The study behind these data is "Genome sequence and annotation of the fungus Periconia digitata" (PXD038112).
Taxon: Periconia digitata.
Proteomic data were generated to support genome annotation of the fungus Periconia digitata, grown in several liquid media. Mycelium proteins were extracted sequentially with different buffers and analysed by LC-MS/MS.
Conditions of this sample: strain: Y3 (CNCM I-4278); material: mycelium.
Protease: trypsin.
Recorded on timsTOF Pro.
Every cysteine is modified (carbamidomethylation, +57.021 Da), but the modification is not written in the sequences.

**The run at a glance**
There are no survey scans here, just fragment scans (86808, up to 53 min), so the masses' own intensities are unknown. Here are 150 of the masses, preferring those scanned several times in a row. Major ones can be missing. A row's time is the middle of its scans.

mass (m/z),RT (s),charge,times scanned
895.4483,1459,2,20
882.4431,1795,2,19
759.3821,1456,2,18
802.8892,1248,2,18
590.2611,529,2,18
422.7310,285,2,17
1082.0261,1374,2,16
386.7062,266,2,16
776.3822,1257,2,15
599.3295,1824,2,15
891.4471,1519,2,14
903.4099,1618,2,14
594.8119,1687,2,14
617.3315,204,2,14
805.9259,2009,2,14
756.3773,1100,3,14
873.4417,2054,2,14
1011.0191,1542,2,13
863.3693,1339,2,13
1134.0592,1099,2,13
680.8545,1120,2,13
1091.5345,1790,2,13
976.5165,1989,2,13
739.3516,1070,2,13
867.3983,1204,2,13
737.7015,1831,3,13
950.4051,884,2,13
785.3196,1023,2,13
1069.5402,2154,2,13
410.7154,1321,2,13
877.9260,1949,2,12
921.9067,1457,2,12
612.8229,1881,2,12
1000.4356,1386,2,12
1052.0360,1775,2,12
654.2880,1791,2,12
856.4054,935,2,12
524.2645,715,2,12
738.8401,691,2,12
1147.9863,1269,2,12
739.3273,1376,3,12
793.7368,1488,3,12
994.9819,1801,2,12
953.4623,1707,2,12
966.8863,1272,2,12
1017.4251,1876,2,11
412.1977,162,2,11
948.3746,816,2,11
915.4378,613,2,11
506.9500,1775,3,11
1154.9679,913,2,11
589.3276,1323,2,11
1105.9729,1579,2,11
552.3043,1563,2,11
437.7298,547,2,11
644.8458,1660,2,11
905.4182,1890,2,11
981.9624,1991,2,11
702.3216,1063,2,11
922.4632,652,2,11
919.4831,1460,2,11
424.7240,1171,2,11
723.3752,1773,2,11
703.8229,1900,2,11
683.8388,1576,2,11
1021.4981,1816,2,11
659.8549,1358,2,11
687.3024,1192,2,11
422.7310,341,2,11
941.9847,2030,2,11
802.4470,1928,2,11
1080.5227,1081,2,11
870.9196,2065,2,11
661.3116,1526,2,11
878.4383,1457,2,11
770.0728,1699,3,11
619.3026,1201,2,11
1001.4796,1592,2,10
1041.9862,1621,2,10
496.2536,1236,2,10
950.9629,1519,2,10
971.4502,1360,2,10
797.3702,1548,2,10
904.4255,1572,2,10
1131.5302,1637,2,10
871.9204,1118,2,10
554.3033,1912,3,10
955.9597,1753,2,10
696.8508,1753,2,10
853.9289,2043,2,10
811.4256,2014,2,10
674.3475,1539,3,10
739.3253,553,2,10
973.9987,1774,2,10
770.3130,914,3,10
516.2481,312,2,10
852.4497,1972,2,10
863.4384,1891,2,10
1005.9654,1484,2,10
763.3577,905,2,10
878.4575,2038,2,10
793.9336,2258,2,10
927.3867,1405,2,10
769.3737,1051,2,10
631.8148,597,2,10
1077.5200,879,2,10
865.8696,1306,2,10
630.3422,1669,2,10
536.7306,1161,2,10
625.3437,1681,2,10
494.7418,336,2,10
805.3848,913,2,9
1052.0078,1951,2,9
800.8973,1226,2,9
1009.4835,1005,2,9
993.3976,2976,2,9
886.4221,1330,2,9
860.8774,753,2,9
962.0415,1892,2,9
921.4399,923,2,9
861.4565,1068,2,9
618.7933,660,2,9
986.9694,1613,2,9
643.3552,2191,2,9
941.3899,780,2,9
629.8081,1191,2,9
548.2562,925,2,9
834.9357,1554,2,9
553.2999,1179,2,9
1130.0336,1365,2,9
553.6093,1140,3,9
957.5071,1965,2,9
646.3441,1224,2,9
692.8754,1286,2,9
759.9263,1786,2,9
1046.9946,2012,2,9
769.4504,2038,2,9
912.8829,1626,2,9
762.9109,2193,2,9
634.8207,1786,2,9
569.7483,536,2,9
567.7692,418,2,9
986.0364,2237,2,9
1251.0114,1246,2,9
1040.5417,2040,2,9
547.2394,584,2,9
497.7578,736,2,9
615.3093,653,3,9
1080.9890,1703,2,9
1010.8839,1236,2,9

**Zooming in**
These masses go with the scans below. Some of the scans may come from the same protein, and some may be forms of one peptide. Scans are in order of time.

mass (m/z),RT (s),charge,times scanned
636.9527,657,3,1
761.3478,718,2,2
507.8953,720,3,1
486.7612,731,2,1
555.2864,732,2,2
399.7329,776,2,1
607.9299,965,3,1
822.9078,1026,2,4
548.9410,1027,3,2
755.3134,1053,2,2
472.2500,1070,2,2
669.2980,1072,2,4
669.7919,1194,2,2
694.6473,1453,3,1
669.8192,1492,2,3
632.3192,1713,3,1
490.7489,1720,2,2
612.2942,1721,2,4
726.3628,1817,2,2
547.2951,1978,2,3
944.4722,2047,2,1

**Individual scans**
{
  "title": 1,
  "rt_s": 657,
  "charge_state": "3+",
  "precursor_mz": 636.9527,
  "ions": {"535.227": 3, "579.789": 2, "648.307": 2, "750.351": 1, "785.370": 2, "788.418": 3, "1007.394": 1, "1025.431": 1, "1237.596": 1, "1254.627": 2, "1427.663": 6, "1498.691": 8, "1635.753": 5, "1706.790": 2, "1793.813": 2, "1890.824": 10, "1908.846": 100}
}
Top hit: DSAHAAQEQSVHIEACR
ID confidence: 0.99
Could also be: none in contention
From: RNB domain-containing protein (PDIGIT_LOCUS819, A0A9W4U3Q2)
Matched peaks: 535.227 y4; 648.307 y5; 785.370 y6; 1427.663 y12; 1498.691 y13; 1635.753 y14; 1706.790 y15; 1793.813 y16; 1025.431 b10; 1007.394 b10-H2O; 1908.846 precursor

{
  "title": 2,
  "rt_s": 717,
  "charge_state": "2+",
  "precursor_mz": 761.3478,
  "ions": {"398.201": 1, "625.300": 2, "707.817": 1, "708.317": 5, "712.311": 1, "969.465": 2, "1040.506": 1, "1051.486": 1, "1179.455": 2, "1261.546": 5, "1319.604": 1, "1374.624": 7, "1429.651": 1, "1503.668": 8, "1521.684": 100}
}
Top hit: DSAHAAQEQSVHIE
ID confidence: 0.90
Could also be: none in contention
From: RNB domain-containing protein (PDIGIT_LOCUS819, A0A9W4U3Q2)
Matched peaks: 398.201 y3; 969.465 y8; 1040.506 y9; 1319.604 y12; 1261.546 b12; 1374.624 b13; 1521.684 precursor

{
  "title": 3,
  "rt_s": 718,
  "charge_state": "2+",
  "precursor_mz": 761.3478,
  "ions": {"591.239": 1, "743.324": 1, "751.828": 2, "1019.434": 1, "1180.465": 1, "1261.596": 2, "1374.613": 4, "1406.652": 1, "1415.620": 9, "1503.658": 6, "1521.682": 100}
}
Top hit: DSAHAAQEQSVHIE
ID confidence: 0.55
Could also be: none in contention
From: RNB domain-containing protein (PDIGIT_LOCUS819, A0A9W4U3Q2), if the peptide is right
Matched peaks: 1406.652 y13; 1374.613 b13

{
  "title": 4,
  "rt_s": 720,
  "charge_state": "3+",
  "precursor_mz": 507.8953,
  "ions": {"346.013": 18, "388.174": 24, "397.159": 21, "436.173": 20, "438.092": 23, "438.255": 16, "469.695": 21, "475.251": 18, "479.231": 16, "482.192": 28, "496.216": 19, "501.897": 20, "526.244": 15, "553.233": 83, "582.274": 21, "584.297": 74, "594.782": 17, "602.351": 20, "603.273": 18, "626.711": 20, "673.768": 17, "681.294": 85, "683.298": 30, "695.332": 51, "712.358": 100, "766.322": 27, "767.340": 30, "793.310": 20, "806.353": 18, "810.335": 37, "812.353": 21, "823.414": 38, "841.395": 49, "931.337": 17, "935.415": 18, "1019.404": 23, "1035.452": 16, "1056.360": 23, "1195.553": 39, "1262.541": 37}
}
Top hit: DSAHAAQEQSVHIE
ID confidence: 0.90
Could also be: none in contention
From: RNB domain-containing protein (PDIGIT_LOCUS819, A0A9W4U3Q2)
Matched peaks: 584.297 y5; 712.358 y6; 841.395 y7; 482.192 b5; 553.233 b6; 681.294 b7; 810.335 b8; 469.695 b9 2+; 695.332 y6-NH3; 793.310 b8-NH3; 397.159 b8-NH3 2+; 501.897 precursor-H2O 3+

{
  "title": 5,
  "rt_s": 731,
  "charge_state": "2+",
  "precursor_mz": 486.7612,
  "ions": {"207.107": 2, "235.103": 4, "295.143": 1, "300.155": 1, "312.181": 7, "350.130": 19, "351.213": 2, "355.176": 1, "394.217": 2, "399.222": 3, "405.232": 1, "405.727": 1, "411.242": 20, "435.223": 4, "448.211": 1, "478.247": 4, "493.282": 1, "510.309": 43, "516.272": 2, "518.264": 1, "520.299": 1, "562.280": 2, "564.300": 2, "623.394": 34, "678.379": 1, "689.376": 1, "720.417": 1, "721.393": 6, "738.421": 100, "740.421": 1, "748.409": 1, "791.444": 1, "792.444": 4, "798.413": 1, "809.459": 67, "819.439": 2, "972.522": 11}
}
Top hit: YADIVVHR
ID confidence: 0.99
Could also be: none in contention
From: RNB domain-containing protein (PDIGIT_LOCUS819, A0A9W4U3Q2)
Matched peaks: 312.181 y2; 411.242 y3; 510.309 y4; 623.394 y5; 738.421 y6; 809.459 y7; 405.232 y7 2+; 235.103 b2; 350.130 b3; 562.280 b5; 798.413 b7; 394.217 y3-NH3; 493.282 y4-NH3; 720.417 y6-H2O; 721.393 y6-NH3; 791.444 y7-H2O; 792.444 y7-NH3; 478.247 precursor-NH3 2+; 972.522 precursor; 300.155 internal ADI; 399.222 internal ADIV

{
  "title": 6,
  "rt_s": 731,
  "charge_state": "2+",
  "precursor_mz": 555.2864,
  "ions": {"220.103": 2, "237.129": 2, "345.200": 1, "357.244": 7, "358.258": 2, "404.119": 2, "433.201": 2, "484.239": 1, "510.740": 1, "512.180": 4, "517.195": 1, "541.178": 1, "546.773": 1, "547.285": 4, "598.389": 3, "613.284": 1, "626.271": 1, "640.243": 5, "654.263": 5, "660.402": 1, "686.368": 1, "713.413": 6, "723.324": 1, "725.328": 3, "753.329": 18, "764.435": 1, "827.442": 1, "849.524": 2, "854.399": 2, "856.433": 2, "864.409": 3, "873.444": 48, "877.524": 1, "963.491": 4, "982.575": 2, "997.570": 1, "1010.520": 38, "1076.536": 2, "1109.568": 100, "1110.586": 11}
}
Top hit: VHCDQLPLK
ID confidence: 0.99
Could also be: none in contention
From: RNB domain-containing protein (PDIGIT_LOCUS819, A0A9W4U3Q2)
Matched peaks: 357.244 y3; 598.389 y5; 713.413 y6; 873.444 y7; 237.129 b2; 512.180 b4; 640.243 b5; 753.329 b6; 546.773 precursor-NH3 2+; 1109.568 precursor; 404.119 internal CDQ; 541.178 internal HCDQ

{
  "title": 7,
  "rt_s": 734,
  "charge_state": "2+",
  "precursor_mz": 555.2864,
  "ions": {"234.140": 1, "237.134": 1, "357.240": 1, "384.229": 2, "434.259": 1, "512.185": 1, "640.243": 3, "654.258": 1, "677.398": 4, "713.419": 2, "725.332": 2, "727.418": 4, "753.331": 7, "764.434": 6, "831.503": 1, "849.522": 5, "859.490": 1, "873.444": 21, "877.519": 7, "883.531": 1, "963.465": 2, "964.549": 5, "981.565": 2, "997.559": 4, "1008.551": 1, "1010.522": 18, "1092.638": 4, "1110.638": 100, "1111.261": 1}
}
The same precursor as scan 6 and at about the same time. Shared peaks include scan 6's b2, b4, b5, b6, y6 and y7.
Top hit: VHCDQLPLK
ID confidence: 0.99
Could also be: none in contention
From: RNB domain-containing protein (PDIGIT_LOCUS819, A0A9W4U3Q2)
Matched peaks: 713.419 y6; 873.444 y7; 1010.522 y8; 237.134 b2; 512.185 b4; 640.243 b5; 753.331 b6; 963.465 b8; 725.332 a6
Probably mixed in: INRPPVSLSK, 2+, precursor 555.83. Ions: 434.259 y4; 764.434 b7; 877.519 b8; 883.531 y8; 964.549 b9

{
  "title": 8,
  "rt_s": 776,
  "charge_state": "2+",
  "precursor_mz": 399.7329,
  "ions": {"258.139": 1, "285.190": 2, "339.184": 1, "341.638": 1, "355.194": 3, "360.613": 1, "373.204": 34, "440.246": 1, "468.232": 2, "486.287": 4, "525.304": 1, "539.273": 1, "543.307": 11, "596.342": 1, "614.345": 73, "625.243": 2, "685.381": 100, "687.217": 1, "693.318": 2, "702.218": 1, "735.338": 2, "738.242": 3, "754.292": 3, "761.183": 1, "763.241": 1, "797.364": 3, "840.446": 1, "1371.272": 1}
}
Top hit: IAAGLPEK
ID confidence: 0.99
Could also be: none in contention
From: RNB domain-containing protein (PDIGIT_LOCUS819, A0A9W4U3Q2)
Matched peaks: 373.204 y3; 486.287 y4; 543.307 y5; 614.345 y6; 685.381 y7; 258.139 y2-H2O; 355.194 y3-H2O

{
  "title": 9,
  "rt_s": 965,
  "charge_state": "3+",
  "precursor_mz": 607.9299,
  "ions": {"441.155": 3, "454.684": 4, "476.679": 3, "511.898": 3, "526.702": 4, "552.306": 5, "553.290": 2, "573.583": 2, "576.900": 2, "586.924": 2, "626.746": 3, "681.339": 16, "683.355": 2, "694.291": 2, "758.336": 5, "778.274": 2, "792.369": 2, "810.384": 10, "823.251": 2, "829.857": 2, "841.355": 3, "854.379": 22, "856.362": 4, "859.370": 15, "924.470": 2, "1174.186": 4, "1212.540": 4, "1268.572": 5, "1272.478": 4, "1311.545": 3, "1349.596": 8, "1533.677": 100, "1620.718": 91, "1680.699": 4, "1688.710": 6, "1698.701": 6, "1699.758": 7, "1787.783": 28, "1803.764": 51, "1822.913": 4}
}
Top hit: NSSPSHECIEEIEYK
ID confidence: 0.99
Could also be: none in contention
From: RNB domain-containing protein (PDIGIT_LOCUS819, A0A9W4U3Q2)
Matched peaks: 552.306 y4; 681.339 y5; 810.384 y6; 1212.540 y9; 1349.596 y10; 1533.677 y12; 511.898 y12 3+; 1620.718 y13; 854.379 y14 2+; 792.369 y6-H2O; 758.336 y12-H2O 2+; 626.746 b11-H2O 2+

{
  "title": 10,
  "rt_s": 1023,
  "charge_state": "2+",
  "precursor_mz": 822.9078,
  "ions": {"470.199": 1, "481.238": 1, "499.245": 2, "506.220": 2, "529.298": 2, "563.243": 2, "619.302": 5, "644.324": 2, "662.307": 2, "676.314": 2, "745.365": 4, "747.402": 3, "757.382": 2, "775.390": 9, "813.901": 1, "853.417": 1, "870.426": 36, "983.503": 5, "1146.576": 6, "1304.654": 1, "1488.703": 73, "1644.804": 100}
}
Top hit: GVPSSAYIPEDERPK
ID confidence: 0.90
Could also be: none in contention
From: RNB domain-containing protein (PDIGIT_LOCUS819, A0A9W4U3Q2)
Matched peaks: 529.298 y4; 644.324 y5; 870.426 y7; 983.503 y8; 1146.576 y9; 1304.654 y11; 1488.703 y13; 499.245 b6; 662.307 b7; 775.390 b8; 481.238 b6-H2O; 757.382 b8-H2O; 813.901 precursor-H2O 2+; 1644.804 precursor; 506.220 internal PSSAY; 619.302 internal PSSAYI

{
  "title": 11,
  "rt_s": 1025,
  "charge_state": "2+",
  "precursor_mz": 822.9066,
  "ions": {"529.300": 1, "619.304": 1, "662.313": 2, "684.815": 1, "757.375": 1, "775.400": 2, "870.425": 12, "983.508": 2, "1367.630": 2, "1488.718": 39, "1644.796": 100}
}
Same precursor as scan 10 and at about the same time. Shared peaks include that scan's b7, b8, y4, y7, y8 and y13.
Top hit: GVPSSAYIPEDERPK
ID confidence: 0.90
Could also be: none in contention
From: RNB domain-containing protein (PDIGIT_LOCUS819, A0A9W4U3Q2)
Matched peaks: 529.300 y4; 870.425 y7; 983.508 y8; 1488.718 y13; 662.313 b7; 775.400 b8; 757.375 b8-H2O; 619.304 internal PSSAYI

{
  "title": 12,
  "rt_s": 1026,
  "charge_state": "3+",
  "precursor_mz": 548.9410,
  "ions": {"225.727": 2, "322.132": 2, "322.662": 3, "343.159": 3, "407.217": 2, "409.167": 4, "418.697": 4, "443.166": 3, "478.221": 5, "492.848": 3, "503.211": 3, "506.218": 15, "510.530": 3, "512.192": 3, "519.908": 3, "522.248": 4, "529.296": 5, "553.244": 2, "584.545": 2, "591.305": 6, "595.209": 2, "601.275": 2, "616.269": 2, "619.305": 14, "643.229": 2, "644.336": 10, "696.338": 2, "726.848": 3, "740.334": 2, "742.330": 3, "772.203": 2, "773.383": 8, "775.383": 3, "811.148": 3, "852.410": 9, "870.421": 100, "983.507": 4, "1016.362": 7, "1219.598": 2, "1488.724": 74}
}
The same neutral mass as scan 10, at another charge and at about the same time. Recurring here: scan 10's b8, y4, y5, y7, y8 and y13.
Top hit: GVPSSAYIPEDERPK
ID confidence: 0.90
Could also be: none in contention
From: RNB domain-containing protein (PDIGIT_LOCUS819, A0A9W4U3Q2)
Matched peaks: 529.296 y4; 644.336 y5; 773.383 y6; 870.421 y7; 983.507 y8; 696.338 y12 2+; 1488.724 y13; 775.383 b8; 852.410 y7-H2O; 343.159 internal PSSA; 409.167 internal SSAY; 506.218 internal PSSAY; 619.305 internal PSSAYI

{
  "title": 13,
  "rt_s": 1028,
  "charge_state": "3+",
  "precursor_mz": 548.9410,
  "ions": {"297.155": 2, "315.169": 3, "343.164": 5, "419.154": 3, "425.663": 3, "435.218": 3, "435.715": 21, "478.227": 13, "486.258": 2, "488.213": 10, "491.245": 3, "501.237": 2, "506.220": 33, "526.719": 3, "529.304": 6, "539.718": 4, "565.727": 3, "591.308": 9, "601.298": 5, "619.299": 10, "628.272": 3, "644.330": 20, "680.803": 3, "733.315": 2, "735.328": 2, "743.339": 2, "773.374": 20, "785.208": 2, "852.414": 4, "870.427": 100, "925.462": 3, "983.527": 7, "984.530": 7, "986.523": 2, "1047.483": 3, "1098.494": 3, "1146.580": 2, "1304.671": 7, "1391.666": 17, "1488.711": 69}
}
The same precursor as scan 12 and at about the same time. The peaks in common include scan 12's y4, y5, y6, y7 and y13.
Top hit: GVPSSAYIPEDERPK
ID confidence: 0.99
Could also be: none in contention
From: RNB domain-containing protein (PDIGIT_LOCUS819, A0A9W4U3Q2)
Matched peaks: 529.304 y4; 644.330 y5; 773.374 y6; 870.427 y7; 435.715 y7 2+; 1146.580 y9; 1391.666 y12; 1488.711 y13; 852.414 y7-H2O; 1098.494 b11-H2O; 435.218 internal SAYI; 506.220 internal PSSAY; 619.299 internal PSSAYI

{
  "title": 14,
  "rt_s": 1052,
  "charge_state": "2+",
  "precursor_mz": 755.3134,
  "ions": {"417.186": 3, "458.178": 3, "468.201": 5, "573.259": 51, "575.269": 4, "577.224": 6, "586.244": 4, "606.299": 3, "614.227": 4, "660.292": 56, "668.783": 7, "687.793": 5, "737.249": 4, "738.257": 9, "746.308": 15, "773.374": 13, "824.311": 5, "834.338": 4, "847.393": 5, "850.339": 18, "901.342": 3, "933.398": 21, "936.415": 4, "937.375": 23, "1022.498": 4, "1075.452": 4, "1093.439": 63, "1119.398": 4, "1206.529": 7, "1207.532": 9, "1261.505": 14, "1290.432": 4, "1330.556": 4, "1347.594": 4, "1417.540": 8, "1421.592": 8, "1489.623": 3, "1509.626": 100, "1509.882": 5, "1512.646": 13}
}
Top hit: SSEICCLSPGEDR
ID confidence: 0.99
Could also be: none in contention
From: RNB domain-containing protein (PDIGIT_LOCUS819, A0A9W4U3Q2)
Matched peaks: 573.259 y5; 660.292 y6; 773.374 y7; 933.398 y8; 1093.439 y9; 1206.529 y10; 577.224 b5; 737.249 b6; 850.339 b7; 937.375 b8; 746.308 precursor-H2O 2+; 1509.626 precursor; 1207.532 y10 iso1

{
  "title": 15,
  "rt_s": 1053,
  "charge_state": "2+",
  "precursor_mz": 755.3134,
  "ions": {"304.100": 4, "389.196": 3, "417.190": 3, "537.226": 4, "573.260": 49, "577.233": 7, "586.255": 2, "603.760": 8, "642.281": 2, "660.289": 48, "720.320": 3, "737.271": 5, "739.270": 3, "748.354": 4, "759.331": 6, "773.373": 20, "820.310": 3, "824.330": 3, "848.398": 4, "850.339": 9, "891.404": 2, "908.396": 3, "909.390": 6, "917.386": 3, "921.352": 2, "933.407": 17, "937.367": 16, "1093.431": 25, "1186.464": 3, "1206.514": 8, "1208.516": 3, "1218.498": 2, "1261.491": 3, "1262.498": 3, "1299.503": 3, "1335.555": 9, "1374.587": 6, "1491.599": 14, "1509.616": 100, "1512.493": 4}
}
Same precursor as scan 14 and at about the same time. Shared peaks include scan 14's b7, b8, y5, y6, y7, y8, y9 and y10.
Top hit: SSEICCLSPGEDR
ID confidence: 0.99
Could also be: none in contention
From: RNB domain-containing protein (PDIGIT_LOCUS819, A0A9W4U3Q2)
Matched peaks: 573.260 y5; 660.289 y6; 773.373 y7; 933.407 y8; 1093.431 y9; 1206.514 y10; 603.760 y10 2+; 1335.555 y11; 417.190 b4; 850.339 b7; 937.367 b8; 642.281 y6-H2O; 1509.616 precursor

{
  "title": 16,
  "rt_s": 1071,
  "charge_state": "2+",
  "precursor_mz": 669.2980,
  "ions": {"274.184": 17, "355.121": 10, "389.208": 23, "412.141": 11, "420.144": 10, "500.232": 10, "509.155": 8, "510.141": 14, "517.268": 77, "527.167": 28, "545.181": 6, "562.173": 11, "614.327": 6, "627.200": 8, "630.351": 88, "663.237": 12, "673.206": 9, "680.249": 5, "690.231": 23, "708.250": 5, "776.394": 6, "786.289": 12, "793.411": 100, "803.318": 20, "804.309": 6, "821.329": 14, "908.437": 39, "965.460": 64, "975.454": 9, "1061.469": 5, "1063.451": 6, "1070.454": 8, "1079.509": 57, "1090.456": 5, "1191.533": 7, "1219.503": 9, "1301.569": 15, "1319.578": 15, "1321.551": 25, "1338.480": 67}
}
Top hit: EENGDYIQDVR
ID confidence: 0.99
Could also be: none in contention
From: RNB domain-containing protein (PDIGIT_LOCUS819, A0A9W4U3Q2)
Matched peaks: 274.184 y2; 389.208 y3; 517.268 y4; 630.351 y5; 793.411 y6; 908.437 y7; 965.460 y8; 1079.509 y9; 545.181 b5; 708.250 b6; 821.329 b7; 500.232 y4-NH3; 776.394 y6-NH3; 1191.533 y10-NH3; 355.121 b3-H2O; 412.141 b4-H2O; 527.167 b5-H2O; 690.231 b6-H2O; 803.318 b7-H2O; 804.309 b7-NH3; 680.249 a6

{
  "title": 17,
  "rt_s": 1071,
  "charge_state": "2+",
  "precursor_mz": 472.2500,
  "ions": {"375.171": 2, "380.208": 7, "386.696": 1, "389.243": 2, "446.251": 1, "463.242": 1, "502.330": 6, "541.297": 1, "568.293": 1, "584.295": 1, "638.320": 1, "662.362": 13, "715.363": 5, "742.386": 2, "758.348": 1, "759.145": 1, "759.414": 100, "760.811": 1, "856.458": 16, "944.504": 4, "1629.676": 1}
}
Top hit: SPPCLTIR
ID confidence: 0.99
Could also be: none in contention
From: RNB domain-containing protein (PDIGIT_LOCUS819, A0A9W4U3Q2)
Matched peaks: 389.243 y3; 502.330 y4; 662.362 y5; 759.414 y6; 380.208 y6 2+; 856.458 y7; 742.386 y6-NH3; 463.242 precursor-H2O 2+

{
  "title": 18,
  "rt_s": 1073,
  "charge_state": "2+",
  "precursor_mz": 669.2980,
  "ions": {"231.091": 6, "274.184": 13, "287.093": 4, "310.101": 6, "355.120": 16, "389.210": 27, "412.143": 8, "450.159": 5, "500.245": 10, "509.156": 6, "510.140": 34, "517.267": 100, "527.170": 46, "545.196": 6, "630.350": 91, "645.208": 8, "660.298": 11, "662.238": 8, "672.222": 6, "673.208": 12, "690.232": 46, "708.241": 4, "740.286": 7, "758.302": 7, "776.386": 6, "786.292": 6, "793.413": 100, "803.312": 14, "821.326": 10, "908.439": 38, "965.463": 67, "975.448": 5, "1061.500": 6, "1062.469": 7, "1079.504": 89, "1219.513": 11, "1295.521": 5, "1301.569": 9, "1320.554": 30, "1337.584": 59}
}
The same precursor as scan 16 and at about the same time. The peaks in common include that scan's y2, y3, y4, y5, y6, y7, y8 and y9.
Top hit: EENGDYIQDVR
ID confidence: 0.99
Could also be: none in contention
From: RNB domain-containing protein (PDIGIT_LOCUS819, A0A9W4U3Q2)
Matched peaks: 274.184 y2; 389.210 y3; 517.267 y4; 630.350 y5; 793.413 y6; 908.439 y7; 965.463 y8; 1079.504 y9; 708.241 b6; 821.326 b7; 500.245 y4-NH3; 776.386 y6-NH3; 1061.500 y9-H2O; 1062.469 y9-NH3; 355.120 b3-H2O; 412.143 b4-H2O; 527.170 b5-H2O; 690.232 b6-H2O; 803.312 b7-H2O; 660.298 precursor-H2O 2+; 1337.584 precursor; 450.159 internal NGDY

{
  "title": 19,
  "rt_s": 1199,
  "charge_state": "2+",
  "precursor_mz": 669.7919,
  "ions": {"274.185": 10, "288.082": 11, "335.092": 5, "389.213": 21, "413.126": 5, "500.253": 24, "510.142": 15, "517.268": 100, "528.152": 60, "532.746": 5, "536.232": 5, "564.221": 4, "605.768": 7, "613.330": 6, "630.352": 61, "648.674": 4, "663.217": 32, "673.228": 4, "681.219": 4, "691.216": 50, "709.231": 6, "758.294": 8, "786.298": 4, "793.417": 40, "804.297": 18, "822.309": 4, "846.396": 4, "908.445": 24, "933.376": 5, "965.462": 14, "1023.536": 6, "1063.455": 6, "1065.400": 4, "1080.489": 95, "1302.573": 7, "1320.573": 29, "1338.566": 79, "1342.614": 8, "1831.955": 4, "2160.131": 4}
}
Compared with scan 16, the neutral mass is about 0.99 Da heavier. The peaks in common include that scan's y2, y3, y4, y5, y6, y7 and y8. Shifted by that mass: that scan's b6 to 709.231, b7 to 822.309, y9 to 1080.489.
Top hit: EEN(deam)GDYIQDVR
ID confidence: 0.99
Could also be: none in contention
From: RNB domain-containing protein (PDIGIT_LOCUS819, A0A9W4U3Q2)
Matched peaks: 274.185 y2; 389.213 y3; 517.268 y4; 630.352 y5; 793.417 y6; 908.445 y7; 965.462 y8; 1080.489 y9; 709.231 b6; 822.309 b7; 1065.400 b9; 613.330 y5-NH3; 1063.455 y9-NH3; 413.126 b4-H2O; 528.152 b5-H2O; 691.216 b6-H2O; 804.297 b7-H2O; 1338.566 precursor; 288.082 internal N(deam)GD

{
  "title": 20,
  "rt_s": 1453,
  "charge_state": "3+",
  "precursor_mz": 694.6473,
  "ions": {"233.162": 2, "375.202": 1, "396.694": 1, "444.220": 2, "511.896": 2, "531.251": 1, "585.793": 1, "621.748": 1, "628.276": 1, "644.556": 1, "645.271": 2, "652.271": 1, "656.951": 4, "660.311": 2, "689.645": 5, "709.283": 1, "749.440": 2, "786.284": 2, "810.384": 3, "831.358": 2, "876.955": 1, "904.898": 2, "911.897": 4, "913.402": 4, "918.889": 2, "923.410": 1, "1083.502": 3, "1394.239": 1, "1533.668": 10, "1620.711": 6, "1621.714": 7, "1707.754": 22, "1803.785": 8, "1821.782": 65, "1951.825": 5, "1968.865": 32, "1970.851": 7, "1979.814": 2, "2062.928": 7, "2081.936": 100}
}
Relative to scan 9, the neutral mass is about 260.15 Da heavier. The peaks in common include scan 9's y6, y12 and y13.
Top hit: IFNSSPSHECIEEIEYK
ID confidence: 0.90
Could also be: none in contention
From: RNB domain-containing protein (PDIGIT_LOCUS819, A0A9W4U3Q2)
Matched peaks: 810.384 y6; 1083.502 y8; 1533.668 y12; 1620.711 y13; 1707.754 y14; 1821.782 y15; 1968.865 y16; 375.202 b3; 396.694 y6-H2O 2+; 1803.785 y15-H2O; 1951.825 y16-NH3; 444.220 b4-H2O; 531.251 b5-H2O; 628.276 b11-NH3 2+; 233.162 a2; 2081.936 precursor; 1621.714 y13 iso1

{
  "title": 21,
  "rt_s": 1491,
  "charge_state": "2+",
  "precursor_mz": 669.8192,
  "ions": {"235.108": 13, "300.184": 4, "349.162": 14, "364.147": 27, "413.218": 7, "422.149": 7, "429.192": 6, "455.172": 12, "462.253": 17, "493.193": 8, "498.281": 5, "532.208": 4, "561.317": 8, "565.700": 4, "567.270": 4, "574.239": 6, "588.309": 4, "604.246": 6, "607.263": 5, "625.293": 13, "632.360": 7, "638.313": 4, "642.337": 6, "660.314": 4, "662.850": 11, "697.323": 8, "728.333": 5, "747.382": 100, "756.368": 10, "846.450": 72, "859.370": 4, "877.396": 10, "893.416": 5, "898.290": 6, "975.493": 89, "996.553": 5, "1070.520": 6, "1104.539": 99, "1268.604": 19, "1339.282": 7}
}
Top hit: AYEEVDAVISDK
ID confidence: 0.99
Could also be: none in contention
From: RNB domain-containing protein (PDIGIT_LOCUS819, A0A9W4U3Q2)
Matched peaks: 462.253 y4; 561.317 y5; 632.360 y6; 747.382 y7; 846.450 y8; 975.493 y9; 1104.539 y10; 235.108 b2; 364.147 b3; 493.193 b4; 877.396 b8; 625.293 y11-H2O 2+; 574.239 b5-H2O; 859.370 b8-H2O

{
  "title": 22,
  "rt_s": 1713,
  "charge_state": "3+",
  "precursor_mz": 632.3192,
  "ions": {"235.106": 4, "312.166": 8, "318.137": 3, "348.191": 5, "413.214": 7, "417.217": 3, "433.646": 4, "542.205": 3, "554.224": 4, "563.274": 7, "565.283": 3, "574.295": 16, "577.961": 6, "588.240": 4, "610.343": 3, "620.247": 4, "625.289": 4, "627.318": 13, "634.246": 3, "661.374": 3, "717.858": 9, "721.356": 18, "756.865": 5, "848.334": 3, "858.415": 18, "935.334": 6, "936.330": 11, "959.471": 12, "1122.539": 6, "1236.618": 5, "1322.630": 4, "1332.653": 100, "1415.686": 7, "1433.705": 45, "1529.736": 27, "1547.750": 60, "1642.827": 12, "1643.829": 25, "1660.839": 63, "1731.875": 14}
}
Top hit: YALNTPLYTHFTNPSR
ID confidence: 0.99
Could also be: none in contention
From: RNB domain-containing protein (PDIGIT_LOCUS819, A0A9W4U3Q2)
Matched peaks: 574.295 y5; 721.356 y6; 858.415 y7; 959.471 y8; 1122.539 y9; 1332.653 y11; 1433.705 y12; 1547.750 y13; 1660.839 y14; 1731.875 y15; 577.961 y15 3+; 235.106 b2; 348.191 b3; 563.274 b5; 1415.686 y12-H2O; 1529.736 y13-H2O; 1642.827 y14-H2O; 1643.829 y14-NH3

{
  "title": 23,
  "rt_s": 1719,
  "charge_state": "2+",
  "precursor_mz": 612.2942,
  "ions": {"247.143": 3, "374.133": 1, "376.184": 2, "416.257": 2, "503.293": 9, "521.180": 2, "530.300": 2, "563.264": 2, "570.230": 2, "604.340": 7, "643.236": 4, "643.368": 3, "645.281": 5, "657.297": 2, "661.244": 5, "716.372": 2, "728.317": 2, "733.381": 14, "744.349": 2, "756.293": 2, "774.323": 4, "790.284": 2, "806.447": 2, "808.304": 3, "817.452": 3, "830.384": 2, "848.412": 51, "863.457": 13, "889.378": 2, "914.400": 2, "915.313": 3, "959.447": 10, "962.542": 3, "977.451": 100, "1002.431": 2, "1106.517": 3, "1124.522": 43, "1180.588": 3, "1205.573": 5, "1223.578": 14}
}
Top hit: VFEDETWIGK
ID confidence: 0.99
Could also be: none in contention
From: RNB domain-containing protein (PDIGIT_LOCUS819, A0A9W4U3Q2)
Matched peaks: 503.293 y4; 604.340 y5; 733.381 y6; 848.412 y7; 977.451 y8; 1124.522 y9; 247.143 b2; 376.184 b3; 959.447 y8-H2O; 1106.517 y9-H2O; 889.378 b7-H2O; 1223.578 precursor

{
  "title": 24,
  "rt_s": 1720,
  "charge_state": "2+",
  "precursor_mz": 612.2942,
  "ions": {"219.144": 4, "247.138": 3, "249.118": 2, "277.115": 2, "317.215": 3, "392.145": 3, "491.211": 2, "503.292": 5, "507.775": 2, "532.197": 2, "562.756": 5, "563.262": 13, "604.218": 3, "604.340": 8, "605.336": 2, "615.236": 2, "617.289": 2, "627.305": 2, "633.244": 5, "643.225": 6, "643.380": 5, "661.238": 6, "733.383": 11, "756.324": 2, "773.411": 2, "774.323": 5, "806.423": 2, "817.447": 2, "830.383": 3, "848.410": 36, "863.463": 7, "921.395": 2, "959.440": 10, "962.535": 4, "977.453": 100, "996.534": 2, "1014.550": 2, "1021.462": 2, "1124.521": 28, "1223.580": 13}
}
The same precursor as scan 23 and at about the same time. Recurring here: that scan's b2, y4, y5, y6, y7, y8 and y9.
Top hit: VFEDETWIGK
ID confidence: 0.99
Could also be: none in contention
From: RNB domain-containing protein (PDIGIT_LOCUS819, A0A9W4U3Q2)
Matched peaks: 317.215 y3; 503.292 y4; 604.340 y5; 733.383 y6; 848.410 y7; 977.453 y8; 1124.521 y9; 562.756 y9 2+; 247.138 b2; 491.211 b4; 959.440 y8-H2O; 219.144 a2; 1223.580 precursor; 277.115 internal FE; 392.145 internal FED; 532.197 internal DETW

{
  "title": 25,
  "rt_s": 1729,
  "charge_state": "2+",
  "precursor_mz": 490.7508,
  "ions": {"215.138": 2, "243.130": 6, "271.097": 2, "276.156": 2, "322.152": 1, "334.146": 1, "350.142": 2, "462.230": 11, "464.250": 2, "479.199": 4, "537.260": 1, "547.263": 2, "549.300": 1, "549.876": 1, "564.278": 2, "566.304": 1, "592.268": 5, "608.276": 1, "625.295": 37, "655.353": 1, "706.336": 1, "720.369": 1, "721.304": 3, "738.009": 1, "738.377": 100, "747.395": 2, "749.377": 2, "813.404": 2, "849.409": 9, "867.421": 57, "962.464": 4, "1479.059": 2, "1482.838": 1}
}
Top hit: LELYWEK
ID confidence: 0.99
Could also be: none in contention
From: RNB domain-containing protein (PDIGIT_LOCUS819, A0A9W4U3Q2)
Matched peaks: 276.156 y2; 462.230 y3; 625.295 y4; 738.377 y5; 867.421 y6; 243.130 b2; 608.276 y4-NH3; 720.369 y5-H2O; 849.409 y6-H2O; 215.138 a2

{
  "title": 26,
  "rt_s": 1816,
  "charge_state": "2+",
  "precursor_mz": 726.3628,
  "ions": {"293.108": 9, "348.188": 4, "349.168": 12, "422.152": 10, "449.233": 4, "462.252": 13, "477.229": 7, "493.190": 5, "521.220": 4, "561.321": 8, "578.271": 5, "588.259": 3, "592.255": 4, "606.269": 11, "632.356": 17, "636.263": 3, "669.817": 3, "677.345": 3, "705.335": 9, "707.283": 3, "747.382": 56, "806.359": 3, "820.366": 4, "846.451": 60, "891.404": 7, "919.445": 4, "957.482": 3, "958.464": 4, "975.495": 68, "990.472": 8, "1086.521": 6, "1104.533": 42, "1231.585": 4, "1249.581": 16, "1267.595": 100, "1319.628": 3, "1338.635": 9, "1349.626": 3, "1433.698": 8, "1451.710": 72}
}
Compared with scan 21, the neutral mass is about 113.09 Da heavier. The peaks in common include that scan's y4, y5, y6, y7, y8, y9 and y10. Shifted by that mass: that scan's b2 to 348.188 (b3 here), b3 to 477.229 (b4 here), b4 to 606.269 (b5 here), b8 to 990.472 (b9 here).
Top hit: LAYEEVDAVISDK
ID confidence: 0.99
Could also be: none in contention
From: RNB domain-containing protein (PDIGIT_LOCUS819, A0A9W4U3Q2)
Matched peaks: 349.168 y3; 462.252 y4; 561.321 y5; 632.356 y6; 747.382 y7; 846.451 y8; 975.495 y9; 1104.533 y10; 1267.595 y11; 1338.635 y12; 669.817 y12 2+; 348.188 b3; 477.229 b4; 606.269 b5; 705.335 b6; 820.366 b7; 891.404 b8; 990.472 b9; 957.482 y9-H2O; 958.464 y9-NH3; 1086.521 y10-H2O; 1249.581 y11-H2O; 588.259 b5-H2O; 449.233 a4; 677.345 a6; 1451.710 precursor; 422.152 internal YEE; 493.190 internal AYEE; 521.220 internal YEEV

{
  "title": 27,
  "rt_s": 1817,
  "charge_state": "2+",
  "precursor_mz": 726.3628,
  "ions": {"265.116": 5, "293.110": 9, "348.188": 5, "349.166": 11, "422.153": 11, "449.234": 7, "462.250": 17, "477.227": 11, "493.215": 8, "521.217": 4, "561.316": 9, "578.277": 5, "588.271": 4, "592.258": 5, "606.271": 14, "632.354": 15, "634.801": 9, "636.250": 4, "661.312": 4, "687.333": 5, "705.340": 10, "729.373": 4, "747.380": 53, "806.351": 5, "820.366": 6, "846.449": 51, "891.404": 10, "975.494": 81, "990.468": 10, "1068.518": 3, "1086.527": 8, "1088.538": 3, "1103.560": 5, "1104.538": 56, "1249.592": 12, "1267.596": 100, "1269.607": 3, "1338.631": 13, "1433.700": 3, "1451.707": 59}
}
The same precursor as scan 26 and at about the same time. Shared peaks include that scan's y5, y6, y7, y8, y9, y10, y11 and y12.
Top hit: LAYEEVDAVISDK
ID confidence: 0.99
Could also be: none in contention
From: RNB domain-containing protein (PDIGIT_LOCUS819, A0A9W4U3Q2)
Matched peaks: 349.166 y3; 462.250 y4; 561.316 y5; 632.354 y6; 747.380 y7; 846.449 y8; 975.494 y9; 1104.538 y10; 1267.596 y11; 1338.631 y12; 348.188 b3; 477.227 b4; 606.271 b5; 705.340 b6; 820.366 b7; 891.404 b8; 990.468 b9; 1103.560 b10; 729.373 y7-H2O; 1086.527 y10-H2O; 1249.592 y11-H2O; 661.312 y12-NH3 2+; 687.333 b6-H2O; 449.234 a4; 578.277 a5; 1451.707 precursor; 265.116 internal YE-CO; 293.110 internal YE; 422.153 internal YEE; 521.217 internal YEEV

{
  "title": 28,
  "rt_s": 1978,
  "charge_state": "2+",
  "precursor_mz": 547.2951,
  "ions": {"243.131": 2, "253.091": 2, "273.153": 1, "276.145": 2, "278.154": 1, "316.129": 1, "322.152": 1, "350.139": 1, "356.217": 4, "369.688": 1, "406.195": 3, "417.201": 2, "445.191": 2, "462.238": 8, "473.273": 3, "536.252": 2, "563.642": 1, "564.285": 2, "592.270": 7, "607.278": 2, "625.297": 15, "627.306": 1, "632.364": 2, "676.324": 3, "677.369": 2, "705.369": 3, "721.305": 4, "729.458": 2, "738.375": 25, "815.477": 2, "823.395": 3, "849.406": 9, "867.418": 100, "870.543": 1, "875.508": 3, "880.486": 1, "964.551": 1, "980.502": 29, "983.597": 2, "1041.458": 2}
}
Relative to scan 25, this peptide measures about 113.09 Da heavier. Shared peaks include scan 25's y3, y4, y5 and y6. Moved by the same mass: scan 25's b2 to 356.217 (b3 here).
Top hit: LLELYWEK
ID confidence: 0.99
Could also be: none in contention
From: RNB domain-containing protein (PDIGIT_LOCUS819, A0A9W4U3Q2)
Matched peaks: 462.238 y3; 625.297 y4; 738.375 y5; 369.688 y5 2+; 867.418 y6; 980.502 y7; 356.217 b3; 632.364 b5; 607.278 y4-H2O; 849.406 y6-H2O; 243.131 internal LE; 316.129 internal WE; 406.195 internal ELY; 592.270 internal ELYW

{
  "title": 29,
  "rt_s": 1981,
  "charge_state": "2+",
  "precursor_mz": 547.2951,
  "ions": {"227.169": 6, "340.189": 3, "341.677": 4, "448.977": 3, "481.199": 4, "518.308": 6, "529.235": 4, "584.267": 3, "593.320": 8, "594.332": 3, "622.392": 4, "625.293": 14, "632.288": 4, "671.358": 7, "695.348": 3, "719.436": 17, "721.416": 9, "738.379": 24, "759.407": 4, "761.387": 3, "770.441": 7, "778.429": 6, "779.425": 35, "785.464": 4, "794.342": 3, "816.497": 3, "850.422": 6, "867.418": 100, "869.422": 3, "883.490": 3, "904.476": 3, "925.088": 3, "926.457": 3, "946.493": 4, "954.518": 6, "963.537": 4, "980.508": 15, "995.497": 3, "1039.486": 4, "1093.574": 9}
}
The same precursor as scan 28 and at about the same time. Recurring here: scan 28's y4, y5, y6 and y7.
Top hit: LLELYWEK
ID confidence: 0.95
Could also be: none in contention
From: RNB domain-containing protein (PDIGIT_LOCUS819, A0A9W4U3Q2)
Matched peaks: 625.293 y4; 738.379 y5; 867.418 y6; 980.508 y7

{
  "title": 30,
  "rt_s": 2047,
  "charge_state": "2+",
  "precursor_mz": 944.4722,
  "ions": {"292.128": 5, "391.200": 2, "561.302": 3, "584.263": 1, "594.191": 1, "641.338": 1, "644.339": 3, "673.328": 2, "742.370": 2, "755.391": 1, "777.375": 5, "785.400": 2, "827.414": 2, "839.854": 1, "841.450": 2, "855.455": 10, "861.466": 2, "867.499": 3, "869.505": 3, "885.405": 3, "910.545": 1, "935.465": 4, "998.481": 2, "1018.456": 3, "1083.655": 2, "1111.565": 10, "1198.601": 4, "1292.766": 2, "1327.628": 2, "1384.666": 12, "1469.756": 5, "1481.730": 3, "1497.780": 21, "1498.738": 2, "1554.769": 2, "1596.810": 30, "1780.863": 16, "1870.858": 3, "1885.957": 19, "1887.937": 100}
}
Top hit: IREEQGGDLISEGIVLC
ID confidence: 0.99
Could also be: none in contention
From: RNB domain-containing protein (PDIGIT_LOCUS819, A0A9W4U3Q2)
Matched peaks: 292.128 y2; 391.200 y3; 561.302 y5; 777.375 y7; 885.405 b8; 998.481 b9; 1111.565 b10; 1198.601 b11; 1327.628 b12; 1384.666 b13; 1497.780 b14; 1596.810 b15; 855.455 b16 2+; 1469.756 a14; 935.465 precursor-H2O 2+; 1887.937 precursor

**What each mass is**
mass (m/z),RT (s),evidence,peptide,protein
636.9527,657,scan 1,DSAHAAQEQSVHIEACR,RNB domain-containing protein (A0A9W4U3Q2)
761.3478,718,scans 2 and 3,DSAHAAQEQSVHIE,RNB domain-containing protein (A0A9W4U3Q2)
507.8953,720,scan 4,DSAHAAQEQSVHIE,RNB domain-containing protein (A0A9W4U3Q2)
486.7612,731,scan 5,YADIVVHR,RNB domain-containing protein (A0A9W4U3Q2)
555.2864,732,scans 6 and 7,VHCDQLPLK,RNB domain-containing protein (A0A9W4U3Q2)
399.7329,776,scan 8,IAAGLPEK,RNB domain-containing protein (A0A9W4U3Q2)
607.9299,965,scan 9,NSSPSHECIEEIEYK,RNB domain-containing protein (A0A9W4U3Q2)
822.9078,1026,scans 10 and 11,GVPSSAYIPEDERPK,RNB domain-containing protein (A0A9W4U3Q2)
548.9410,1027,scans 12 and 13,GVPSSAYIPEDERPK,RNB domain-containing protein (A0A9W4U3Q2)
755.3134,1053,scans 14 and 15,SSEICCLSPGEDR,RNB domain-containing protein (A0A9W4U3Q2)
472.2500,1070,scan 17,SPPCLTIR,RNB domain-containing protein (A0A9W4U3Q2)
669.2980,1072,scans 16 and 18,EENGDYIQDVR,RNB domain-containing protein (A0A9W4U3Q2)
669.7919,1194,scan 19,EEN(deam)GDYIQDVR,RNB domain-containing protein (A0A9W4U3Q2)
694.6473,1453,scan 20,IFNSSPSHECIEEIEYK,RNB domain-containing protein (A0A9W4U3Q2)
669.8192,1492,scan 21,AYEEVDAVISDK,RNB domain-containing protein (A0A9W4U3Q2)
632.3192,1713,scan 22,YALNTPLYTHFTNPSR,RNB domain-containing protein (A0A9W4U3Q2)
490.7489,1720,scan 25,LELYWEK,RNB domain-containing protein (A0A9W4U3Q2)
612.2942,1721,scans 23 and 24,VFEDETWIGK,RNB domain-containing protein (A0A9W4U3Q2)
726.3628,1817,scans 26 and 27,LAYEEVDAVISDK,RNB domain-containing protein (A0A9W4U3Q2)
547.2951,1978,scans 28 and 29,LLELYWEK,RNB domain-containing protein (A0A9W4U3Q2)
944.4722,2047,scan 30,IREEQGGDLISEGIVLC,RNB domain-containing protein (A0A9W4U3Q2)

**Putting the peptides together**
- Scans 1, 2, 4, 5, 6, 7, 8, 9, 10, 11, 12, 13, 14, 15, 16, 17, 18, 19, 20, 21, 22, 23, 24, 25, 26, 27, 28, 29 and 30: 18 peptides of RNB domain-containing protein (PDIGIT_LOCUS819, A0A9W4U3Q2). These scans cover residues 838-850, 866-875, 884-896, 950-966, 975-982, 1061-1076, 1078-1085, 1117-1133, 1138-1154, 1173-1181, 1191-1213, 1336-1346 and 1362-1369 of its 1376 residues. Scan 3 may belong here too.